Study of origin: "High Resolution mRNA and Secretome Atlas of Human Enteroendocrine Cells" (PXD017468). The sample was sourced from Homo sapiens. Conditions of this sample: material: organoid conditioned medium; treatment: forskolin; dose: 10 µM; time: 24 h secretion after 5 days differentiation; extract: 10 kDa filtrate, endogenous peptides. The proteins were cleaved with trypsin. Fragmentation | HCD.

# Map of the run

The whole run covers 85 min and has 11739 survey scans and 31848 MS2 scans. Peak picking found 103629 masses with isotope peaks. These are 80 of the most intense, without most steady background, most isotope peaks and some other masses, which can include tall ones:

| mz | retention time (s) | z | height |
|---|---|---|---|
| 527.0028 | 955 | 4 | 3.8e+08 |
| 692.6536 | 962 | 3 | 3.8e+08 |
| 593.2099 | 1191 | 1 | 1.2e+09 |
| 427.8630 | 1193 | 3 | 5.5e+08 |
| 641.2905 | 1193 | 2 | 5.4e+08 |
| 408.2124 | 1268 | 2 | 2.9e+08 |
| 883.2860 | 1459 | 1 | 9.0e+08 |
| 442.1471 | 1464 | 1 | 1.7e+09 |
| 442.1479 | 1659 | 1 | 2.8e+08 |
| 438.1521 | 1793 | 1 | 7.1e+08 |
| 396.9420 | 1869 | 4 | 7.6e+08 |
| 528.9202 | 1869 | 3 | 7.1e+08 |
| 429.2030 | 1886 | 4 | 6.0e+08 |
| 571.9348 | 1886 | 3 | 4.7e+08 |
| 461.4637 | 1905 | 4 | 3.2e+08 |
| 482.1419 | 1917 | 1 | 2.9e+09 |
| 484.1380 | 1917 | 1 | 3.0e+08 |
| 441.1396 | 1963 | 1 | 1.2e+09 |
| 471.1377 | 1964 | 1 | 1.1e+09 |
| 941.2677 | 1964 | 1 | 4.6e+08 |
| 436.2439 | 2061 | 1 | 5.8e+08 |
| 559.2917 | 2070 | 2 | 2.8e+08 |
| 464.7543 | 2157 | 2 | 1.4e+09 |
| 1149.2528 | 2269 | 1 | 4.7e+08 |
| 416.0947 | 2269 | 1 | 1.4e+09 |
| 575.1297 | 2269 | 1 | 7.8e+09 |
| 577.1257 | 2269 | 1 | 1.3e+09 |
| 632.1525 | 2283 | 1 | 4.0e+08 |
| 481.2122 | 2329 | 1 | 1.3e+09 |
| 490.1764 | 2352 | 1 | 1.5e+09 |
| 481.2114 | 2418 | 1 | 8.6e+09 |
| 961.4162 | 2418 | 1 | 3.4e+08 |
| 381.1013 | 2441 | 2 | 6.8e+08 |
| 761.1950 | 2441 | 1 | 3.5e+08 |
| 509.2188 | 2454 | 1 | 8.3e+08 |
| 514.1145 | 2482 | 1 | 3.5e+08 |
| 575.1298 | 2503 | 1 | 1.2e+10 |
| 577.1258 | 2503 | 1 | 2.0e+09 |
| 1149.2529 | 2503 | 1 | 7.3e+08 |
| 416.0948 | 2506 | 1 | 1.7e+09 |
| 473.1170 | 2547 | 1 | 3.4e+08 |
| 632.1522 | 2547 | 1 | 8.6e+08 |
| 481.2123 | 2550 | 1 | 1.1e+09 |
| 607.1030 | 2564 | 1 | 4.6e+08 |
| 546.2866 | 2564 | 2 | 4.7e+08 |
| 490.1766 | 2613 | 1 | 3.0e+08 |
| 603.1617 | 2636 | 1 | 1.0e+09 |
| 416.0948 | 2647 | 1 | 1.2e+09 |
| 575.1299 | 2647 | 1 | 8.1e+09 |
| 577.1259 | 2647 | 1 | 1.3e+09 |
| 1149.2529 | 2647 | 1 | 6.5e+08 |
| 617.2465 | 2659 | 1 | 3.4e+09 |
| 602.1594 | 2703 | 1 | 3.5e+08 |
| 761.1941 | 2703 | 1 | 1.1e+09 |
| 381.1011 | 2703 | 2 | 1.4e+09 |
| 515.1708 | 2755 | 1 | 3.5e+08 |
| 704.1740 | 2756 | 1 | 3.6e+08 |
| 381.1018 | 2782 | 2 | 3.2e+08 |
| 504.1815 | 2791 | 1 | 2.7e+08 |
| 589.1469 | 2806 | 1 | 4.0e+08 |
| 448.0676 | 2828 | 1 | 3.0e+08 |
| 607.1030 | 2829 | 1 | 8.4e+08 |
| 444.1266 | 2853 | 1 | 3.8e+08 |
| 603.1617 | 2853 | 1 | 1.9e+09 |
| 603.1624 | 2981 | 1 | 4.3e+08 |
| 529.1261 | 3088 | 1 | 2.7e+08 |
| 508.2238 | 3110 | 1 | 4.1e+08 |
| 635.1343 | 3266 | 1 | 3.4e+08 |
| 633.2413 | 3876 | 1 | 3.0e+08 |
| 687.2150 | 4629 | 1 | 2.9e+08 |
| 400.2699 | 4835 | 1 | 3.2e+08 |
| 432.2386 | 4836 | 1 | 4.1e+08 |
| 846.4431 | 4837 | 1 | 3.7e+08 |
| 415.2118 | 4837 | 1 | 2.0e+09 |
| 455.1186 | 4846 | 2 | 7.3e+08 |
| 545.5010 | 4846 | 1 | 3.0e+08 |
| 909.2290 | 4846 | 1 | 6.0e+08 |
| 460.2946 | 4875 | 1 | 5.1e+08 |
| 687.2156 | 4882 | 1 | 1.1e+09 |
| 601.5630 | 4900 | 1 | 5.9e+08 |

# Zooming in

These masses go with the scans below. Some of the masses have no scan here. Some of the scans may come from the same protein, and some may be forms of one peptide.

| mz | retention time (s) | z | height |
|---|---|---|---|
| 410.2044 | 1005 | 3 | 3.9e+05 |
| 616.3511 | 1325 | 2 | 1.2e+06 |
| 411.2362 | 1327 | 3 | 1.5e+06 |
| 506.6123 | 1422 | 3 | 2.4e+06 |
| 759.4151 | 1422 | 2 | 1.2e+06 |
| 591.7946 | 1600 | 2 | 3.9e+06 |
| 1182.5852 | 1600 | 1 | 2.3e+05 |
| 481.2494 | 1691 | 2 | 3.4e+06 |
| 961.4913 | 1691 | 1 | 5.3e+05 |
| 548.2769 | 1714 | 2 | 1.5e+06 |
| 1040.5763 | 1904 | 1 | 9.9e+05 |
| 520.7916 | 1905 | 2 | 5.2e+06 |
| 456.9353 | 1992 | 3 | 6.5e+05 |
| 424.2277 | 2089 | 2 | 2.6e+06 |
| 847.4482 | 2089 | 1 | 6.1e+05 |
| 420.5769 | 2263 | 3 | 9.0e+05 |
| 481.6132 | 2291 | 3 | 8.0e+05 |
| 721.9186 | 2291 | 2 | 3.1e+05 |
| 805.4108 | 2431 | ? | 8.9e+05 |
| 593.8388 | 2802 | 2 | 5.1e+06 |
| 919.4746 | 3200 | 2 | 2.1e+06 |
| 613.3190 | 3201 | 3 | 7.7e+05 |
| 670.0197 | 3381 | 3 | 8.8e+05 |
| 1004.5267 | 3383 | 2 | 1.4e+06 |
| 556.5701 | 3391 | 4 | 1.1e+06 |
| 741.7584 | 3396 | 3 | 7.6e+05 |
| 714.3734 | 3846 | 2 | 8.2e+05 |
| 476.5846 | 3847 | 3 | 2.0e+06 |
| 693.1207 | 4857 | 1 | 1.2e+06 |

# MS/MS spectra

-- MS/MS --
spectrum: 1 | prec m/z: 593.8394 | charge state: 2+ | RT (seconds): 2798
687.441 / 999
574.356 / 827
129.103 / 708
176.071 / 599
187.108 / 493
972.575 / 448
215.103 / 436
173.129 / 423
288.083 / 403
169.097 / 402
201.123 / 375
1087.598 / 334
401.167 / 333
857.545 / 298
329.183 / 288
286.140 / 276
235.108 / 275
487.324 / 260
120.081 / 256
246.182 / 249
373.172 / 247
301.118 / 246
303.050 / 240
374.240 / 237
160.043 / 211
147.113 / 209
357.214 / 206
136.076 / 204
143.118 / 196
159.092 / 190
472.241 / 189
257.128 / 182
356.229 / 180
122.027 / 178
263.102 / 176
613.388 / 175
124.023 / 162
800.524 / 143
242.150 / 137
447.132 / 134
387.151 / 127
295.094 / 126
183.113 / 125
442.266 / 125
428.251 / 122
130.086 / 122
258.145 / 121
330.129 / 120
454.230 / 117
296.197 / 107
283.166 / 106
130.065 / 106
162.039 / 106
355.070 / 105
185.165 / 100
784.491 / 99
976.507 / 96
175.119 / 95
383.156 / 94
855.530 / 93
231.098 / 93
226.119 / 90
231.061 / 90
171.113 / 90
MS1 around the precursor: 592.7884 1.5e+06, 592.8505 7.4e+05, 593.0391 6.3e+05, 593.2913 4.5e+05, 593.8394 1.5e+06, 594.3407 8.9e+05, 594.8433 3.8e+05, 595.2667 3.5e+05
ID: VDDGLISLQVK
Certainty: 99%
Protein: Pyruvate kinase PKM (PKM, P14618)
Matched peaks:
129.103  y1-18
130.086  y1-17
147.113  y1
187.108  a2
215.103  b2
246.182  y2
286.140  DGL internal
288.083  DDG internal
329.183  SLQ internal
330.129  b3
356.229  y3-18
357.214  y3-17
374.240  y3
387.151  b4
401.167  DDGL internal
428.251  SLQV internal
442.266  ISLQ internal
487.324  y4
574.356  y5
687.441  y6
800.524  y7
857.545  y8
972.575  y9
1087.598  y10

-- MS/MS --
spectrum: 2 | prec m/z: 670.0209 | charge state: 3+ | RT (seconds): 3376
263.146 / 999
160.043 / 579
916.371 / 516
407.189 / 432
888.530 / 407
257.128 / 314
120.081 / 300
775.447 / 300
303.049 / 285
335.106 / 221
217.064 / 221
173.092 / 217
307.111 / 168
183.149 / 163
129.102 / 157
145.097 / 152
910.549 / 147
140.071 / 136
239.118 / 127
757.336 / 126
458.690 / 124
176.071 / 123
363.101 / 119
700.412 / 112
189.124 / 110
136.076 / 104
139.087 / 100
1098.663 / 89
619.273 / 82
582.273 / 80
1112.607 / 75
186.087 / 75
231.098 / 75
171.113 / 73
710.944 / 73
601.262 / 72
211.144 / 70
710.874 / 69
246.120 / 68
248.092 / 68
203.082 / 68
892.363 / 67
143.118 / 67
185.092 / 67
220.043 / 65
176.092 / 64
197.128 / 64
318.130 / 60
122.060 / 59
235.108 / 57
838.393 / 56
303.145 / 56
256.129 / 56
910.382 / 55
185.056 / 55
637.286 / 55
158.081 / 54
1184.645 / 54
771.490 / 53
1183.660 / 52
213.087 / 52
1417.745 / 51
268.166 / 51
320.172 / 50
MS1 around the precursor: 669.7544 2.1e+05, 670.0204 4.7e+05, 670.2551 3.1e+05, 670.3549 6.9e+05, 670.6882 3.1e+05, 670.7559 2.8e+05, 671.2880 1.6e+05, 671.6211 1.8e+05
ID: TATESFASDPILYRPVAVA
Certainty: 90%
Protein: Pyruvate kinase PKM (PKM, P14618)
Matched peaks:
120.081  immonium F
136.076  immonium Y
145.097  a2
171.113  y2-18
173.092  b2
189.124  y2
256.129  b3-18
268.166  PVA internal
318.130  TES internal
619.273  b6-18
637.286  b6
775.447  y7
888.530  y8
892.363  b9-18
910.382  b9
1098.663  y10

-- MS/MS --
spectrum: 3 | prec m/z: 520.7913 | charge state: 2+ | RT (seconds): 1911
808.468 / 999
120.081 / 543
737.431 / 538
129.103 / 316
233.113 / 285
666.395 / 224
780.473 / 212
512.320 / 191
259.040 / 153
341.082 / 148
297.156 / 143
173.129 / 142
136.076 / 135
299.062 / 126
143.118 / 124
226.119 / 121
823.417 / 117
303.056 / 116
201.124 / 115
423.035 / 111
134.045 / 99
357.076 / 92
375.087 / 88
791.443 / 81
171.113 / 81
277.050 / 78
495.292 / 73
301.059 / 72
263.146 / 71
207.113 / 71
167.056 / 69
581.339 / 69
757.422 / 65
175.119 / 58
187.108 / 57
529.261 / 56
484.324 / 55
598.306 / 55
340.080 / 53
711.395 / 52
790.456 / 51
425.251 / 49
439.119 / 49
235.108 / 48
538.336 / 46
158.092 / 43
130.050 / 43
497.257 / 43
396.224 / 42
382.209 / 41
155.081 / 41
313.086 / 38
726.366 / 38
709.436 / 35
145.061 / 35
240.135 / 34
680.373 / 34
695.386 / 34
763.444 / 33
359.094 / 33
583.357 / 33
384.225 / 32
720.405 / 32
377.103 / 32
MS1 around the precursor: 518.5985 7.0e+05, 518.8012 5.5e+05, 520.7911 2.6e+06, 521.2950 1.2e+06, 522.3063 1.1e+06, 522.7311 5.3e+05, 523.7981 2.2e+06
ID: KGVNLPGAAVD
Certainty: 99%
Protein: Pyruvate kinase PKM (PKM, P14618)
Matched peaks:
134.045  y1
226.119  PGA internal
233.113  y2
297.156  PGAA internal
382.209  b4-17
384.225  GVNL internal
396.224  b9-17^2
484.324  a5
495.292  b5-17
512.320  b5
529.261  y6
666.395  b7
709.436  a8
720.405  b8-17
737.431  b8
780.473  a9
790.456  b9-18
791.443  b9-17
808.468  b9

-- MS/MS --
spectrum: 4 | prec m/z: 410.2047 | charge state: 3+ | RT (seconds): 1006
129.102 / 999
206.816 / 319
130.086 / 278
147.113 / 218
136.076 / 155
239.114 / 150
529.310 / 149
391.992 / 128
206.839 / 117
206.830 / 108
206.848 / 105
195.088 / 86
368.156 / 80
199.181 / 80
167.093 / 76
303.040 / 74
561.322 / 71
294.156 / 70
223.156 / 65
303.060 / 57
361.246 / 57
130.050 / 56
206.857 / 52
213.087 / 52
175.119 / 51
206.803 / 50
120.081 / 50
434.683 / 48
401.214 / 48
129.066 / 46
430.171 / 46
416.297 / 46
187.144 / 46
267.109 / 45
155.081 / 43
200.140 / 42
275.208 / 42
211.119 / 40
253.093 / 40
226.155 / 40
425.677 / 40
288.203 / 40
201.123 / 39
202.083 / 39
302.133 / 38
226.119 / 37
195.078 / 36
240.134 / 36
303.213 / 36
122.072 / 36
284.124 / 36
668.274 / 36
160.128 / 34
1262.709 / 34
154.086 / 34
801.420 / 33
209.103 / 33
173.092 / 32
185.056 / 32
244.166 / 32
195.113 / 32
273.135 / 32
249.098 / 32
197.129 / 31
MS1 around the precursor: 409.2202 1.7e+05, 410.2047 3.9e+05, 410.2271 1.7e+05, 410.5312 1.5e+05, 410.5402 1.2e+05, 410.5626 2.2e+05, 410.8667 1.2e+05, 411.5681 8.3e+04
ID: THEYHAETIK
Certainty: 98%
Protein: Pyruvate kinase PKM (PKM, P14618)
Matched peaks:
129.102  y1-18
130.086  y1-17
136.076  immonium Y
147.113  y1
211.119  a2
239.114  b2
284.124  AET-18 internal
302.133  AET internal
361.246  y3
368.156  b3
425.677  b7-18^2
430.171  HEY internal
434.683  b7^2
561.322  y5
668.274  b5

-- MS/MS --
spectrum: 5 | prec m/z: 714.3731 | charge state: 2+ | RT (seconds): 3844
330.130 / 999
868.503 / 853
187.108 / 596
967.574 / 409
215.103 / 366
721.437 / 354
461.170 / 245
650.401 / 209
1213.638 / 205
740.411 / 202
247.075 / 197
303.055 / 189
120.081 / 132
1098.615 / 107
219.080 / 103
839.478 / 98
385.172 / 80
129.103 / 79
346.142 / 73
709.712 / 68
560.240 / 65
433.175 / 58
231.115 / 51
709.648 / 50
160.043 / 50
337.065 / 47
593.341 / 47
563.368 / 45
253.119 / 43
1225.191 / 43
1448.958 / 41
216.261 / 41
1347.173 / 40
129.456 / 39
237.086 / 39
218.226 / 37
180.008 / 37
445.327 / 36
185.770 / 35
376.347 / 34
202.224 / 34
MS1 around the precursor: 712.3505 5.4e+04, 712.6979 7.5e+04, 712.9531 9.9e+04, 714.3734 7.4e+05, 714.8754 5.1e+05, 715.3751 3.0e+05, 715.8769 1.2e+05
ID: DVDMVFASFIRK
Certainty: 99%
Protein: Pyruvate kinase PKM (PKM, P14618)
Matched peaks:
120.081  immonium F
129.103  y1-18
187.108  a2
215.103  b2
219.080  DM-28 internal
231.115  MV internal
247.075  DM internal
330.130  b3
346.142  VDM internal
433.175  a4
461.170  b4
560.240  b5
563.368  y4
650.401  y5
721.437  y6
868.503  y7
967.574  y8
1098.615  y9
1213.638  y10

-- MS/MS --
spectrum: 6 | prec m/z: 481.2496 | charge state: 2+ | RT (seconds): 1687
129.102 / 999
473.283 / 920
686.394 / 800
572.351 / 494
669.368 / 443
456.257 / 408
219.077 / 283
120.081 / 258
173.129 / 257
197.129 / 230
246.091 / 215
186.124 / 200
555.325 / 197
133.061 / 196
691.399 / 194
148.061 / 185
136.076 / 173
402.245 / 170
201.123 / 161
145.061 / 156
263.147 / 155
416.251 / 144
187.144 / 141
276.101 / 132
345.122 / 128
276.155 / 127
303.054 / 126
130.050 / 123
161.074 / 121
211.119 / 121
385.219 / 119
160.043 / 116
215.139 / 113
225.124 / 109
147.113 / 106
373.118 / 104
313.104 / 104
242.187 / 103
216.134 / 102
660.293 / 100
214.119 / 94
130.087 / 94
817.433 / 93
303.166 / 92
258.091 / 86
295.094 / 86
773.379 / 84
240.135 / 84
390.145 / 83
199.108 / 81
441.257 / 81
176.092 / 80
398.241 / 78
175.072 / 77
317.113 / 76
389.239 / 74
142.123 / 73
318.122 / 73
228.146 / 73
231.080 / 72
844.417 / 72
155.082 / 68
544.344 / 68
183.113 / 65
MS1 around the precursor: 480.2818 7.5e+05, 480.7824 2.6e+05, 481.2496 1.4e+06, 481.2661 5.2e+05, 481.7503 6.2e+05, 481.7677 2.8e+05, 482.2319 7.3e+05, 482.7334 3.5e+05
ID: SGMNVARLN
Certainty: 99%
Protein: Pyruvate kinase PKM (PKM, P14618)
Matched peaks:
133.061  y1
145.061  b2
258.091  b3-18
276.101  b3
373.118  b4-17
385.219  y3-17
390.145  b4
402.245  y3
441.257  NVAR internal
456.257  y4-17
473.283  y4
555.325  y5-17
572.351  y5
669.368  y6-17
686.394  y6
817.433  y7

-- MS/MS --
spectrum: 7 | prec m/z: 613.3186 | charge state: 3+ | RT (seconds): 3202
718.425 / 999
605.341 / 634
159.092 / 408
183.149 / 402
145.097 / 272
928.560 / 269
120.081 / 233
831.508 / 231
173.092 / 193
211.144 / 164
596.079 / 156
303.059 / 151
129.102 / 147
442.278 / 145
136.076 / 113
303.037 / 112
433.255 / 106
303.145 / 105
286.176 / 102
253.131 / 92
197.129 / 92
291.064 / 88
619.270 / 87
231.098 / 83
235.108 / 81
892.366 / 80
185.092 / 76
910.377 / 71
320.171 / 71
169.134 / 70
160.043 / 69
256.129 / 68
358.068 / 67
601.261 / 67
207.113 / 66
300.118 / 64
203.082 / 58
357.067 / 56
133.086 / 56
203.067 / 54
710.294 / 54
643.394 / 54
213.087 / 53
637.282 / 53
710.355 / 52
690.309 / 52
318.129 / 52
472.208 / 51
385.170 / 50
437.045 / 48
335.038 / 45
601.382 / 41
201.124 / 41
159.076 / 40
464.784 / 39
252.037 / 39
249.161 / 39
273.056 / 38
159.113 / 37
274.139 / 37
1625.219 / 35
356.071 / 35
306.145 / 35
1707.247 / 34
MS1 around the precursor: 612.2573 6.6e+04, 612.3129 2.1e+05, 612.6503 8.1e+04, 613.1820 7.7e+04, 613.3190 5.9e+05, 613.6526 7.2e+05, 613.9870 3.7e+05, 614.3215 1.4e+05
Against scan 2, this peptide measures about 170.11 Da lighter. The peaks in common include that scan's b2, b6 and b9. Moved by the same mass: scan 2's y7 to 605.341 (y5 here), y8 to 718.425 (y6 here), y10 to 928.560 (y8 here).
ID: TATESFASDPILYRPVA
Certainty: 99%
Protein: Pyruvate kinase PKM (PKM, P14618)
Matched peaks:
120.081  immonium F
136.076  immonium Y
145.097  a2
159.076  AS internal
169.134  PV-28 internal
173.092  b2
183.149  PI-28 internal
185.092  DP-28 internal
197.129  PV internal
203.067  SD internal
207.113  SF-28 internal
211.144  PI internal
213.087  DP internal
231.098  TE internal
235.108  SF internal
256.129  b3-18
274.139  b3
286.176  y3
300.118  SDP internal
306.145  SFA internal
318.129  TES internal
320.171  YR internal
385.170  b4-18
433.255  LYR internal
442.278  y4
464.784  y8^2
472.208  b5-18
605.341  y5
619.270  b6-18
637.282  b6
643.394  PILYR internal
690.309  b7-18
718.425  y6
831.508  y7
892.366  b9-18
910.377  b9
928.560  y8

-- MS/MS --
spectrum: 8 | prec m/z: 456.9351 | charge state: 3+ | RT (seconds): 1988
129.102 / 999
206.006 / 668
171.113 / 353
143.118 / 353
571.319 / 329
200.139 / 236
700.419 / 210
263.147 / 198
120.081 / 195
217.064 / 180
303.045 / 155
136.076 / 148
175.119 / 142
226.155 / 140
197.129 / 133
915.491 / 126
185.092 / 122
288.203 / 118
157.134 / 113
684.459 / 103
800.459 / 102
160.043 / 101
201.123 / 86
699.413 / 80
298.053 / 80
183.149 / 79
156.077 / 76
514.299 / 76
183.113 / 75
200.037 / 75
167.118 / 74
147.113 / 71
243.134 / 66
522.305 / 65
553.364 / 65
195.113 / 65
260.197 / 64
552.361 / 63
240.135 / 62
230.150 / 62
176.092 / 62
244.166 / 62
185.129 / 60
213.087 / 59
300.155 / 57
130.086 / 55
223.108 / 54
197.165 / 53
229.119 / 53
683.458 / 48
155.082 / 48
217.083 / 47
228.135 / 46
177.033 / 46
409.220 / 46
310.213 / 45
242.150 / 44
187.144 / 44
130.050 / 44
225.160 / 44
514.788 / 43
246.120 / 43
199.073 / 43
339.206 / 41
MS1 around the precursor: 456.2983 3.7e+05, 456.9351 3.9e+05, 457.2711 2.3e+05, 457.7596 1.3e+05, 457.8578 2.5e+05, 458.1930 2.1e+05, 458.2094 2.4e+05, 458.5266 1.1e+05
ID: VAVALDTKGPEIR
Certainty: 99%
Protein: Pyruvate kinase PKM (PKM, P14618)
Matched peaks:
143.118  a2
171.113  b2
175.119  y1
242.150  AVA internal
288.203  y2
300.155  ALD internal
514.299  y4
514.788  y9^2
571.319  y5
699.413  y6
800.459  y7
915.491  y8

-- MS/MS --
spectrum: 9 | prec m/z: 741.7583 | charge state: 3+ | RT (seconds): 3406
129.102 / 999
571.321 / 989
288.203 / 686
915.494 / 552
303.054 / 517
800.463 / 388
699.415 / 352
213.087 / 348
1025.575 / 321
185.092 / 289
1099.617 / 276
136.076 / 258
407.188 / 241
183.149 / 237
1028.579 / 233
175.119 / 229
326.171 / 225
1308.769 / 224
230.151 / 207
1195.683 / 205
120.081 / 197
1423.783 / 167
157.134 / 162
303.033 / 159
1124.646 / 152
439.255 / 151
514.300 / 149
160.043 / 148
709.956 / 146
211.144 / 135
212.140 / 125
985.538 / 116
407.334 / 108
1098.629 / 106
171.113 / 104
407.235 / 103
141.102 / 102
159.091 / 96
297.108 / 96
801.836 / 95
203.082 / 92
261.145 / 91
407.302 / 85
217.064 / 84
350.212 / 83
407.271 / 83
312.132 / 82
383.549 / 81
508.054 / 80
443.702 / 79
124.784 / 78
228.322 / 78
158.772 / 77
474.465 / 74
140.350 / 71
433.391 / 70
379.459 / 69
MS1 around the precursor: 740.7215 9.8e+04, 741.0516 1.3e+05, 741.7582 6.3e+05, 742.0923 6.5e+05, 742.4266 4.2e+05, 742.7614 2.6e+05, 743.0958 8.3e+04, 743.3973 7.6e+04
Compared with scan 8, the neutral mass is about 854.47 Da heavier. Recurring here: that scan's y1, y2, y4, y5, y6, y7 and y8. Shifted by that mass: scan 8's b2 to 1025.575 (b9 here).
ID: DPILYRPVAVALDTKGPEIR
Certainty: 99%
Protein: Pyruvate kinase PKM (PKM, P14618)
Matched peaks:
136.076  immonium Y
171.113  VA internal
175.119  y1
183.149  PI-28 internal
185.092  a2
211.144  PI internal
212.140  TK-18 internal
213.087  b2
230.151  TK internal
288.203  y2
326.171  b3
350.212  y6^2
439.255  b4
514.300  y4
571.321  y5
699.415  y6
800.463  y7
915.494  y8
1025.575  b9
1028.579  y9
1099.617  y10
1124.646  b10
1195.683  b11
1308.769  b12
1423.783  b13

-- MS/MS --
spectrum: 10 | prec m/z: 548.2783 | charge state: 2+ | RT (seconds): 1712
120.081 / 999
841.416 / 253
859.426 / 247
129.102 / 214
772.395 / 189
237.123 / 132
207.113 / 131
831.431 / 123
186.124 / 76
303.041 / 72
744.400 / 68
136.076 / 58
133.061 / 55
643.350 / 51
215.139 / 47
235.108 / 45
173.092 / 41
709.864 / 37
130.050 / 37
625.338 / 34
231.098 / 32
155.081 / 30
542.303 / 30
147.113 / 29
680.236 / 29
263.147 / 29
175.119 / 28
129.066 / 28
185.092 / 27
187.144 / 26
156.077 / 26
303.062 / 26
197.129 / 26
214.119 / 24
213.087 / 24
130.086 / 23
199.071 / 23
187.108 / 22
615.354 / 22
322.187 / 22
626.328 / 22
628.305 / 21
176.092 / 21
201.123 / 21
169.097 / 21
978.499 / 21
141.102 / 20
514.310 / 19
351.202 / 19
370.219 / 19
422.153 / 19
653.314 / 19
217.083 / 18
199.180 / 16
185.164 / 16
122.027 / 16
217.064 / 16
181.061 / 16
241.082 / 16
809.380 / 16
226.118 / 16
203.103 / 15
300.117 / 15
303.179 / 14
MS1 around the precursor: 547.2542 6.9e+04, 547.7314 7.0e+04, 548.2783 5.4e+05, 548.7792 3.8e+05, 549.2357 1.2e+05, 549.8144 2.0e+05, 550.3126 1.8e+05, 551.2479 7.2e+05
ID: NVRTATESFA
Certainty: 99%
Protein: Pyruvate kinase PKM (PKM, P14618)
Matched peaks:
120.081  immonium F
155.081  TA-18 internal
173.092  TA internal
186.124  a2
199.071  ES-18 internal
203.103  TE-28 internal
207.113  SF-28 internal
213.087  TE-18 internal
214.119  b2
217.083  ES internal
231.098  TE internal
235.108  SF internal
237.123  y2
370.219  b3
514.310  a5
542.303  b5
615.354  a6
625.338  b6-18
626.328  b6-17
643.350  b6
744.400  a7
772.395  b7
831.431  a8
841.416  b8-18
859.426  b8

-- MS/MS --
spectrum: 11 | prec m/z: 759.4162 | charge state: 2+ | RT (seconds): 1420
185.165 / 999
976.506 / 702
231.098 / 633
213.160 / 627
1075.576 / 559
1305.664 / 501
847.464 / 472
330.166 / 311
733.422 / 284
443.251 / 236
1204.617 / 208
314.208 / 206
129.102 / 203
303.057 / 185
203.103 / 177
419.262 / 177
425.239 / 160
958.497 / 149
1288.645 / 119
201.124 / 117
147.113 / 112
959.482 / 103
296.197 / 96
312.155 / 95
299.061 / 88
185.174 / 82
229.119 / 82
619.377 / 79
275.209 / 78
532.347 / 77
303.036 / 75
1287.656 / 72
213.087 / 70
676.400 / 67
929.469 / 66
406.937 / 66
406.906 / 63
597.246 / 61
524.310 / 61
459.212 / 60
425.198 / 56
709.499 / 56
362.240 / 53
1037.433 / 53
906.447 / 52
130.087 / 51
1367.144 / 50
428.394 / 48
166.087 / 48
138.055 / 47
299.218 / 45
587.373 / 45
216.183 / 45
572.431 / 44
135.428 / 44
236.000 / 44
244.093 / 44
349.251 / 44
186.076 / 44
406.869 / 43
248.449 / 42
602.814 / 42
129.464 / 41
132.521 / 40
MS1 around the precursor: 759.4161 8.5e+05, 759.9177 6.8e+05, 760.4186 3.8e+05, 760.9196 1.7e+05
ID: LVTEVENGGSLGSKK
Certainty: 99%
Protein: Pyruvate kinase PKM (PKM, P14618)
Matched peaks:
129.102  y1-18
130.087  y1-17
147.113  y1
185.165  a2
201.124  VT internal
203.103  TE-28 internal
213.087  TE-18 internal
213.160  b2
229.119  EV internal
231.098  TE internal
244.093  EN internal
275.209  y2
296.197  b3-18
312.155  VTE-18 internal
314.208  b3
330.166  VTE internal
362.240  y3
419.262  y4
425.239  b4-18
443.251  b4
459.212  TEVE internal
524.310  b5-18
532.347  y5
602.814  y12^2
619.377  y6
676.400  y7
733.422  y8
847.464  y9
958.497  y10-18
959.482  y10-17
976.506  y10
1075.576  y11
1204.617  y12
1287.656  y13-18
1288.645  y13-17
1305.664  y13

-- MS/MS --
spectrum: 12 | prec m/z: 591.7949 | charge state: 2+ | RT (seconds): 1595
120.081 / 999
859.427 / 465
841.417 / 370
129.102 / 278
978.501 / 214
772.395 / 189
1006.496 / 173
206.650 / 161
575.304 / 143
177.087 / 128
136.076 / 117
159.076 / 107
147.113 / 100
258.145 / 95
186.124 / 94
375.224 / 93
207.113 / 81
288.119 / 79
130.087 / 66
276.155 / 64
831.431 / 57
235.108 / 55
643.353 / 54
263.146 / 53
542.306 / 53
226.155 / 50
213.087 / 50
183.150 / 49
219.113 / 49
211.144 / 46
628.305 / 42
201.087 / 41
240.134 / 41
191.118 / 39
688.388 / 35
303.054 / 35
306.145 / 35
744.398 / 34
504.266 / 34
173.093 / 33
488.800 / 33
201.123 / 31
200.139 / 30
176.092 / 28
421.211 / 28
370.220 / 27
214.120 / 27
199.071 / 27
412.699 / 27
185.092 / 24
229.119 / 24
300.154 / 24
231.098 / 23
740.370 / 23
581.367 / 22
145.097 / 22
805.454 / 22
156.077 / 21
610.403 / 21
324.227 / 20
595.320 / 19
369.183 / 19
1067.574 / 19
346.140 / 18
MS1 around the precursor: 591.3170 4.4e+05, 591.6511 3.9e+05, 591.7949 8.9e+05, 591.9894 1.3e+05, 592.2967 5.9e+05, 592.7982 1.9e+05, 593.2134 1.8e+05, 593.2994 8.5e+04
Against scan 10, this peptide measures about 87.03 Da heavier. Shared peaks include that scan's b2, b3, b5, b6, b7 and b8.
ID: NVRTATESFAS
Certainty: 99%
Protein: Pyruvate kinase PKM (PKM, P14618)
Matched peaks:
120.081  immonium F
145.097  TA-28 internal
159.076  y2-18
173.093  TA internal
177.087  y2
186.124  a2
191.118  FA-28 internal
207.113  SF-28 internal
213.087  TE-18 internal
214.120  b2
219.113  FA internal
231.098  TE internal
235.108  SF internal
263.146  b5-17^2
306.145  y3-18
370.220  b3
421.211  b8-18^2
542.306  b5
643.353  b6
744.398  a7
772.395  b7
831.431  a8
841.417  b8-18
859.427  b8
978.501  a9
1006.496  b9

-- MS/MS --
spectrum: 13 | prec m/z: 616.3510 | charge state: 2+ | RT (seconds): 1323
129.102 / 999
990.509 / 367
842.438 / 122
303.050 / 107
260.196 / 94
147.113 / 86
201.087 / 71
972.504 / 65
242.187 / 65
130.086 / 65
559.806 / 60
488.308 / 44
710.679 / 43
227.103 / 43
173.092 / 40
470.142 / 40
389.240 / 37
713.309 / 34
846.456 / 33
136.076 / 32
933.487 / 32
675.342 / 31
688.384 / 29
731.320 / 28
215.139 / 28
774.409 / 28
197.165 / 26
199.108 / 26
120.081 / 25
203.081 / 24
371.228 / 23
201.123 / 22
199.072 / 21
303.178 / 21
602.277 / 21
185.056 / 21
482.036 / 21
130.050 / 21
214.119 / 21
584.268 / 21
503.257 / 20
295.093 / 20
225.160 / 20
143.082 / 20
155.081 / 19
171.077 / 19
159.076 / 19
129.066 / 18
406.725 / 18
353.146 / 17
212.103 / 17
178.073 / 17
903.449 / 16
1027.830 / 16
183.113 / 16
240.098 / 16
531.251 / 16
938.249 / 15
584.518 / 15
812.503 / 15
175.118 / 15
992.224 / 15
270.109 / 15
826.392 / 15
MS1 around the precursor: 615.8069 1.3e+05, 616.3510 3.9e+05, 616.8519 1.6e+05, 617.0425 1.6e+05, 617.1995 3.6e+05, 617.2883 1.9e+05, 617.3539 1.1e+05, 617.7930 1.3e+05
ID: IKGSGTAEVELK
Certainty: 99%
Protein: Pyruvate kinase PKM (PKM, P14618)
Matched peaks:
129.102  y1-18
130.086  y1-17
147.113  y1
225.160  b2-17
242.187  b2
260.196  y2
371.228  y3-18
389.240  y3
488.308  y4
559.806  y11^2
688.384  y6
846.456  y8
933.487  y9
972.504  b10
990.509  y10

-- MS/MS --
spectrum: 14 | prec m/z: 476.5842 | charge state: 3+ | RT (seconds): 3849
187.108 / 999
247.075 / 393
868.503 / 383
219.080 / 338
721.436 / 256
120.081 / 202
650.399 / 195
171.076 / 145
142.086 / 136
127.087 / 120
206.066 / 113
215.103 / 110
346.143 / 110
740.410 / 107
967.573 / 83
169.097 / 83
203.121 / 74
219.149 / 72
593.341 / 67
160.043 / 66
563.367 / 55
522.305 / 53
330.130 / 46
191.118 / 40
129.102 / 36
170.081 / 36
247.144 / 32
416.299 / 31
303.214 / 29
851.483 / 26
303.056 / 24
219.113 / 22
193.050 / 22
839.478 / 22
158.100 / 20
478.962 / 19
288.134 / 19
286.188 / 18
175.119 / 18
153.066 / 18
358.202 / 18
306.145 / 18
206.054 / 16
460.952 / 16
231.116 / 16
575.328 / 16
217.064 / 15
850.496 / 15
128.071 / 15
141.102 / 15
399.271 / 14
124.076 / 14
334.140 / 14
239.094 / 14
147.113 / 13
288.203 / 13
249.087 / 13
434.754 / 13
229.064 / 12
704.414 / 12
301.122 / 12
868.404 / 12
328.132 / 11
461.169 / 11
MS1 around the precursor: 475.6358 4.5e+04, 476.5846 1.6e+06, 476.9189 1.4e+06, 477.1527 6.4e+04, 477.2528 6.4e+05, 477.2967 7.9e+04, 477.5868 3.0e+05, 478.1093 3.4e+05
The same neutral mass as scan 5, at another charge and at about the same time. Shared peaks include scan 5's b2, b3, b4, y4, y5, y6, y7 and y8.
ID: DVDMVFASFIRK
Certainty: 99%
Protein: Pyruvate kinase PKM (PKM, P14618)
Matched peaks:
120.081  immonium F
129.102  y1-18
147.113  y1
187.108  a2
191.118  FA-28 internal
203.121  MV-28 internal
215.103  b2
219.080  DM-28 internal
219.113  FA internal
219.149  VF-28 internal
231.116  MV internal
247.075  DM internal
247.144  VF internal
286.188  y2-17
288.134  FAS-18 internal
303.214  y2
306.145  FAS internal
330.130  b3
346.143  VDM internal
399.271  y3-17
416.299  y3
434.754  y7^2
461.169  b4
563.367  y4
650.399  y5
704.414  y6-17
721.436  y6
850.496  y7-18
851.483  y7-17
868.503  y7
967.573  y8

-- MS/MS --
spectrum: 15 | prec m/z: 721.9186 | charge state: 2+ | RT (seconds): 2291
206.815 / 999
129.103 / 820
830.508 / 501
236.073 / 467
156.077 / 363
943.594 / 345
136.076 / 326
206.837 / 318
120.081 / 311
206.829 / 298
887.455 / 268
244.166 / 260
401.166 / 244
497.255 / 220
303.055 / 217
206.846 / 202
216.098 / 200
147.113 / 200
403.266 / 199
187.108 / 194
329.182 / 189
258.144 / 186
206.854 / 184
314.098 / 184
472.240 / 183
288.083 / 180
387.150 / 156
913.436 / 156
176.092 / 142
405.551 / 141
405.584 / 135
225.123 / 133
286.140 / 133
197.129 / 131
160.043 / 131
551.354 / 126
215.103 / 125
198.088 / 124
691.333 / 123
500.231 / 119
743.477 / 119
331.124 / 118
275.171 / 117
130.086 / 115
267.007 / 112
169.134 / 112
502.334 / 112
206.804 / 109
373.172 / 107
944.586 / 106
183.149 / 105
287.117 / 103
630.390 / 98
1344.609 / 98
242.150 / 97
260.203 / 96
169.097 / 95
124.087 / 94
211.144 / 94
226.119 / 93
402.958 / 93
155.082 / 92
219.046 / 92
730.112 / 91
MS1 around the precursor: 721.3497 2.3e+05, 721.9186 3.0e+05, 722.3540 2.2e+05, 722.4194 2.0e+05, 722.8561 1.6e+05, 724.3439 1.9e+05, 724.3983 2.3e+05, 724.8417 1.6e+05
Against scan 1, the neutral mass is about 256.16 Da heavier. The peaks in common include that scan's b2, b4 and y1. Moved by the same mass: that scan's y2 to 502.334 (y4 here), y3 to 630.390 (y5 here), y4 to 743.477 (y6 here), y5 to 830.508 (y7 here), y6 to 943.594 (y8 here).
ID: VDDGLISLQVKQK
Certainty: 99%
Protein: Pyruvate kinase PKM (PKM, P14618)
Matched peaks:
129.103  y1-18
130.086  y1-17
147.113  y1
187.108  a2
215.103  b2
258.144  y2-17
275.171  y2
286.140  DGL internal
288.083  DDG internal
329.182  SLQ internal
387.150  b4
401.166  DDGL internal
403.266  y3
472.240  a5
500.231  b5
502.334  y4
630.390  y5
743.477  y6
830.508  y7
943.594  y8

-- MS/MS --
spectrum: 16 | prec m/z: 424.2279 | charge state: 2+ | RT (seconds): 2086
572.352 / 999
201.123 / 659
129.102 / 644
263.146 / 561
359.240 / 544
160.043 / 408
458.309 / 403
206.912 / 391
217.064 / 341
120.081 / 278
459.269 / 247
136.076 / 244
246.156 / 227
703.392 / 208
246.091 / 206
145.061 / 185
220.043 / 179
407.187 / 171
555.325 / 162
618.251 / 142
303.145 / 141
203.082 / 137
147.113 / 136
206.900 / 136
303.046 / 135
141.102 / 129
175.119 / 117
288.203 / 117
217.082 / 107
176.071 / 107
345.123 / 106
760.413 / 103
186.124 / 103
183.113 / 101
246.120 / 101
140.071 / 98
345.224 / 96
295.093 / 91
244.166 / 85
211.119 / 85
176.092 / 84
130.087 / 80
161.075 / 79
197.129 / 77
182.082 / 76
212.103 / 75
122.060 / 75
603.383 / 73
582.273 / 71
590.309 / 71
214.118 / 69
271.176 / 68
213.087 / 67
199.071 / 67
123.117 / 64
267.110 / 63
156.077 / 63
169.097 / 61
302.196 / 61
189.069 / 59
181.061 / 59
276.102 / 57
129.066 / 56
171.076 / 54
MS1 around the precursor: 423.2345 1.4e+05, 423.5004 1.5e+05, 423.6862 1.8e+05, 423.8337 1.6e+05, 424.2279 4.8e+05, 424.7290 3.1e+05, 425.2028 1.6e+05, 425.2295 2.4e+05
Compared with scan 6, this peptide measures about 114.04 Da lighter. Recurring here: scan 6's b2 and b3. Shifted by that mass: scan 6's y3 to 288.203 (y2 here), y4 to 359.240 (y3 here), y5 to 458.309 (y4 here), y6 to 572.352 (y5 here), y7 to 703.392 (y6 here).
ID: SGMNVARL
Certainty: 99%
Protein: Pyruvate kinase PKM (PKM, P14618)
Matched peaks:
145.061  b2
271.176  y2-17
276.102  b3
288.203  y2
359.240  y3
458.309  y4
555.325  y5-17
572.352  y5
703.392  y6
760.413  y7

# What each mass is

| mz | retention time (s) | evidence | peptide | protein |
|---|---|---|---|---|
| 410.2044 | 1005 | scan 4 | THEYHAETIK | PKM |
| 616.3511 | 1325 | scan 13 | IKGSGTAEVELK | PKM |
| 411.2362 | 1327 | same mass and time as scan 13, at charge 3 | IKGSGTAEVELK | PKM |
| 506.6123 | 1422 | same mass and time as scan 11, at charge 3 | LVTEVENGGSLGSKK | PKM |
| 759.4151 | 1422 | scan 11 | LVTEVENGGSLGSKK | PKM |
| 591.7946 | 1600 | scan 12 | NVRTATESFAS | PKM |
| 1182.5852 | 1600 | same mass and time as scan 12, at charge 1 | NVRTATESFAS | PKM |
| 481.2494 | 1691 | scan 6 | SGMNVARLN | PKM |
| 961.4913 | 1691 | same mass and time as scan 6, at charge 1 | SGMNVARLN | PKM |
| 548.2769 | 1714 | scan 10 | NVRTATESFA | PKM |
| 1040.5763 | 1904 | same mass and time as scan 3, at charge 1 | KGVNLPGAAVD | PKM |
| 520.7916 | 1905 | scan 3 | KGVNLPGAAVD | PKM |
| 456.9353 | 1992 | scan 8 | VAVALDTKGPEIR | PKM |
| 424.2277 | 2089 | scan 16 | SGMNVARL | PKM |
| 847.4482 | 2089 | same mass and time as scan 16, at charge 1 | SGMNVARL | PKM |
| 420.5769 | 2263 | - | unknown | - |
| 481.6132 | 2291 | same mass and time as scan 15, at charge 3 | VDDGLISLQVKQK | PKM |
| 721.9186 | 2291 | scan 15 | VDDGLISLQVKQK | PKM |
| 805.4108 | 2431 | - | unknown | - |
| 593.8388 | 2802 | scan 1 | VDDGLISLQVK | PKM |
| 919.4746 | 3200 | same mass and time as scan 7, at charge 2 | TATESFASDPILYRPVA | PKM |
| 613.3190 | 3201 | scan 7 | TATESFASDPILYRPVA | PKM |
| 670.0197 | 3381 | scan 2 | TATESFASDPILYRPVAVA | PKM |
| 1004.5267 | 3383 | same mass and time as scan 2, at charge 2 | TATESFASDPILYRPVAVA | PKM |
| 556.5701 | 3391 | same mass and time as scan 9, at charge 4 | DPILYRPVAVALDTKGPEIR | PKM |
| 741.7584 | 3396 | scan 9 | DPILYRPVAVALDTKGPEIR | PKM |
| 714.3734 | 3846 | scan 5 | DVDMVFASFIRK | PKM |
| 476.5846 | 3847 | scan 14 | DVDMVFASFIRK | PKM |
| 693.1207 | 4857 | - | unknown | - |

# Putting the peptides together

- Scans 1, 2, 3, 4, 5, 6, 7, 8, 9, 10, 11, 12, 13, 14, 15 and 16: 15 peptides of Pyruvate kinase PKM (PKM, P14618). These scans cover residues 67-75, 80-120, 124-135, 176-188, 193-217 and 236-247 of its 531 residues.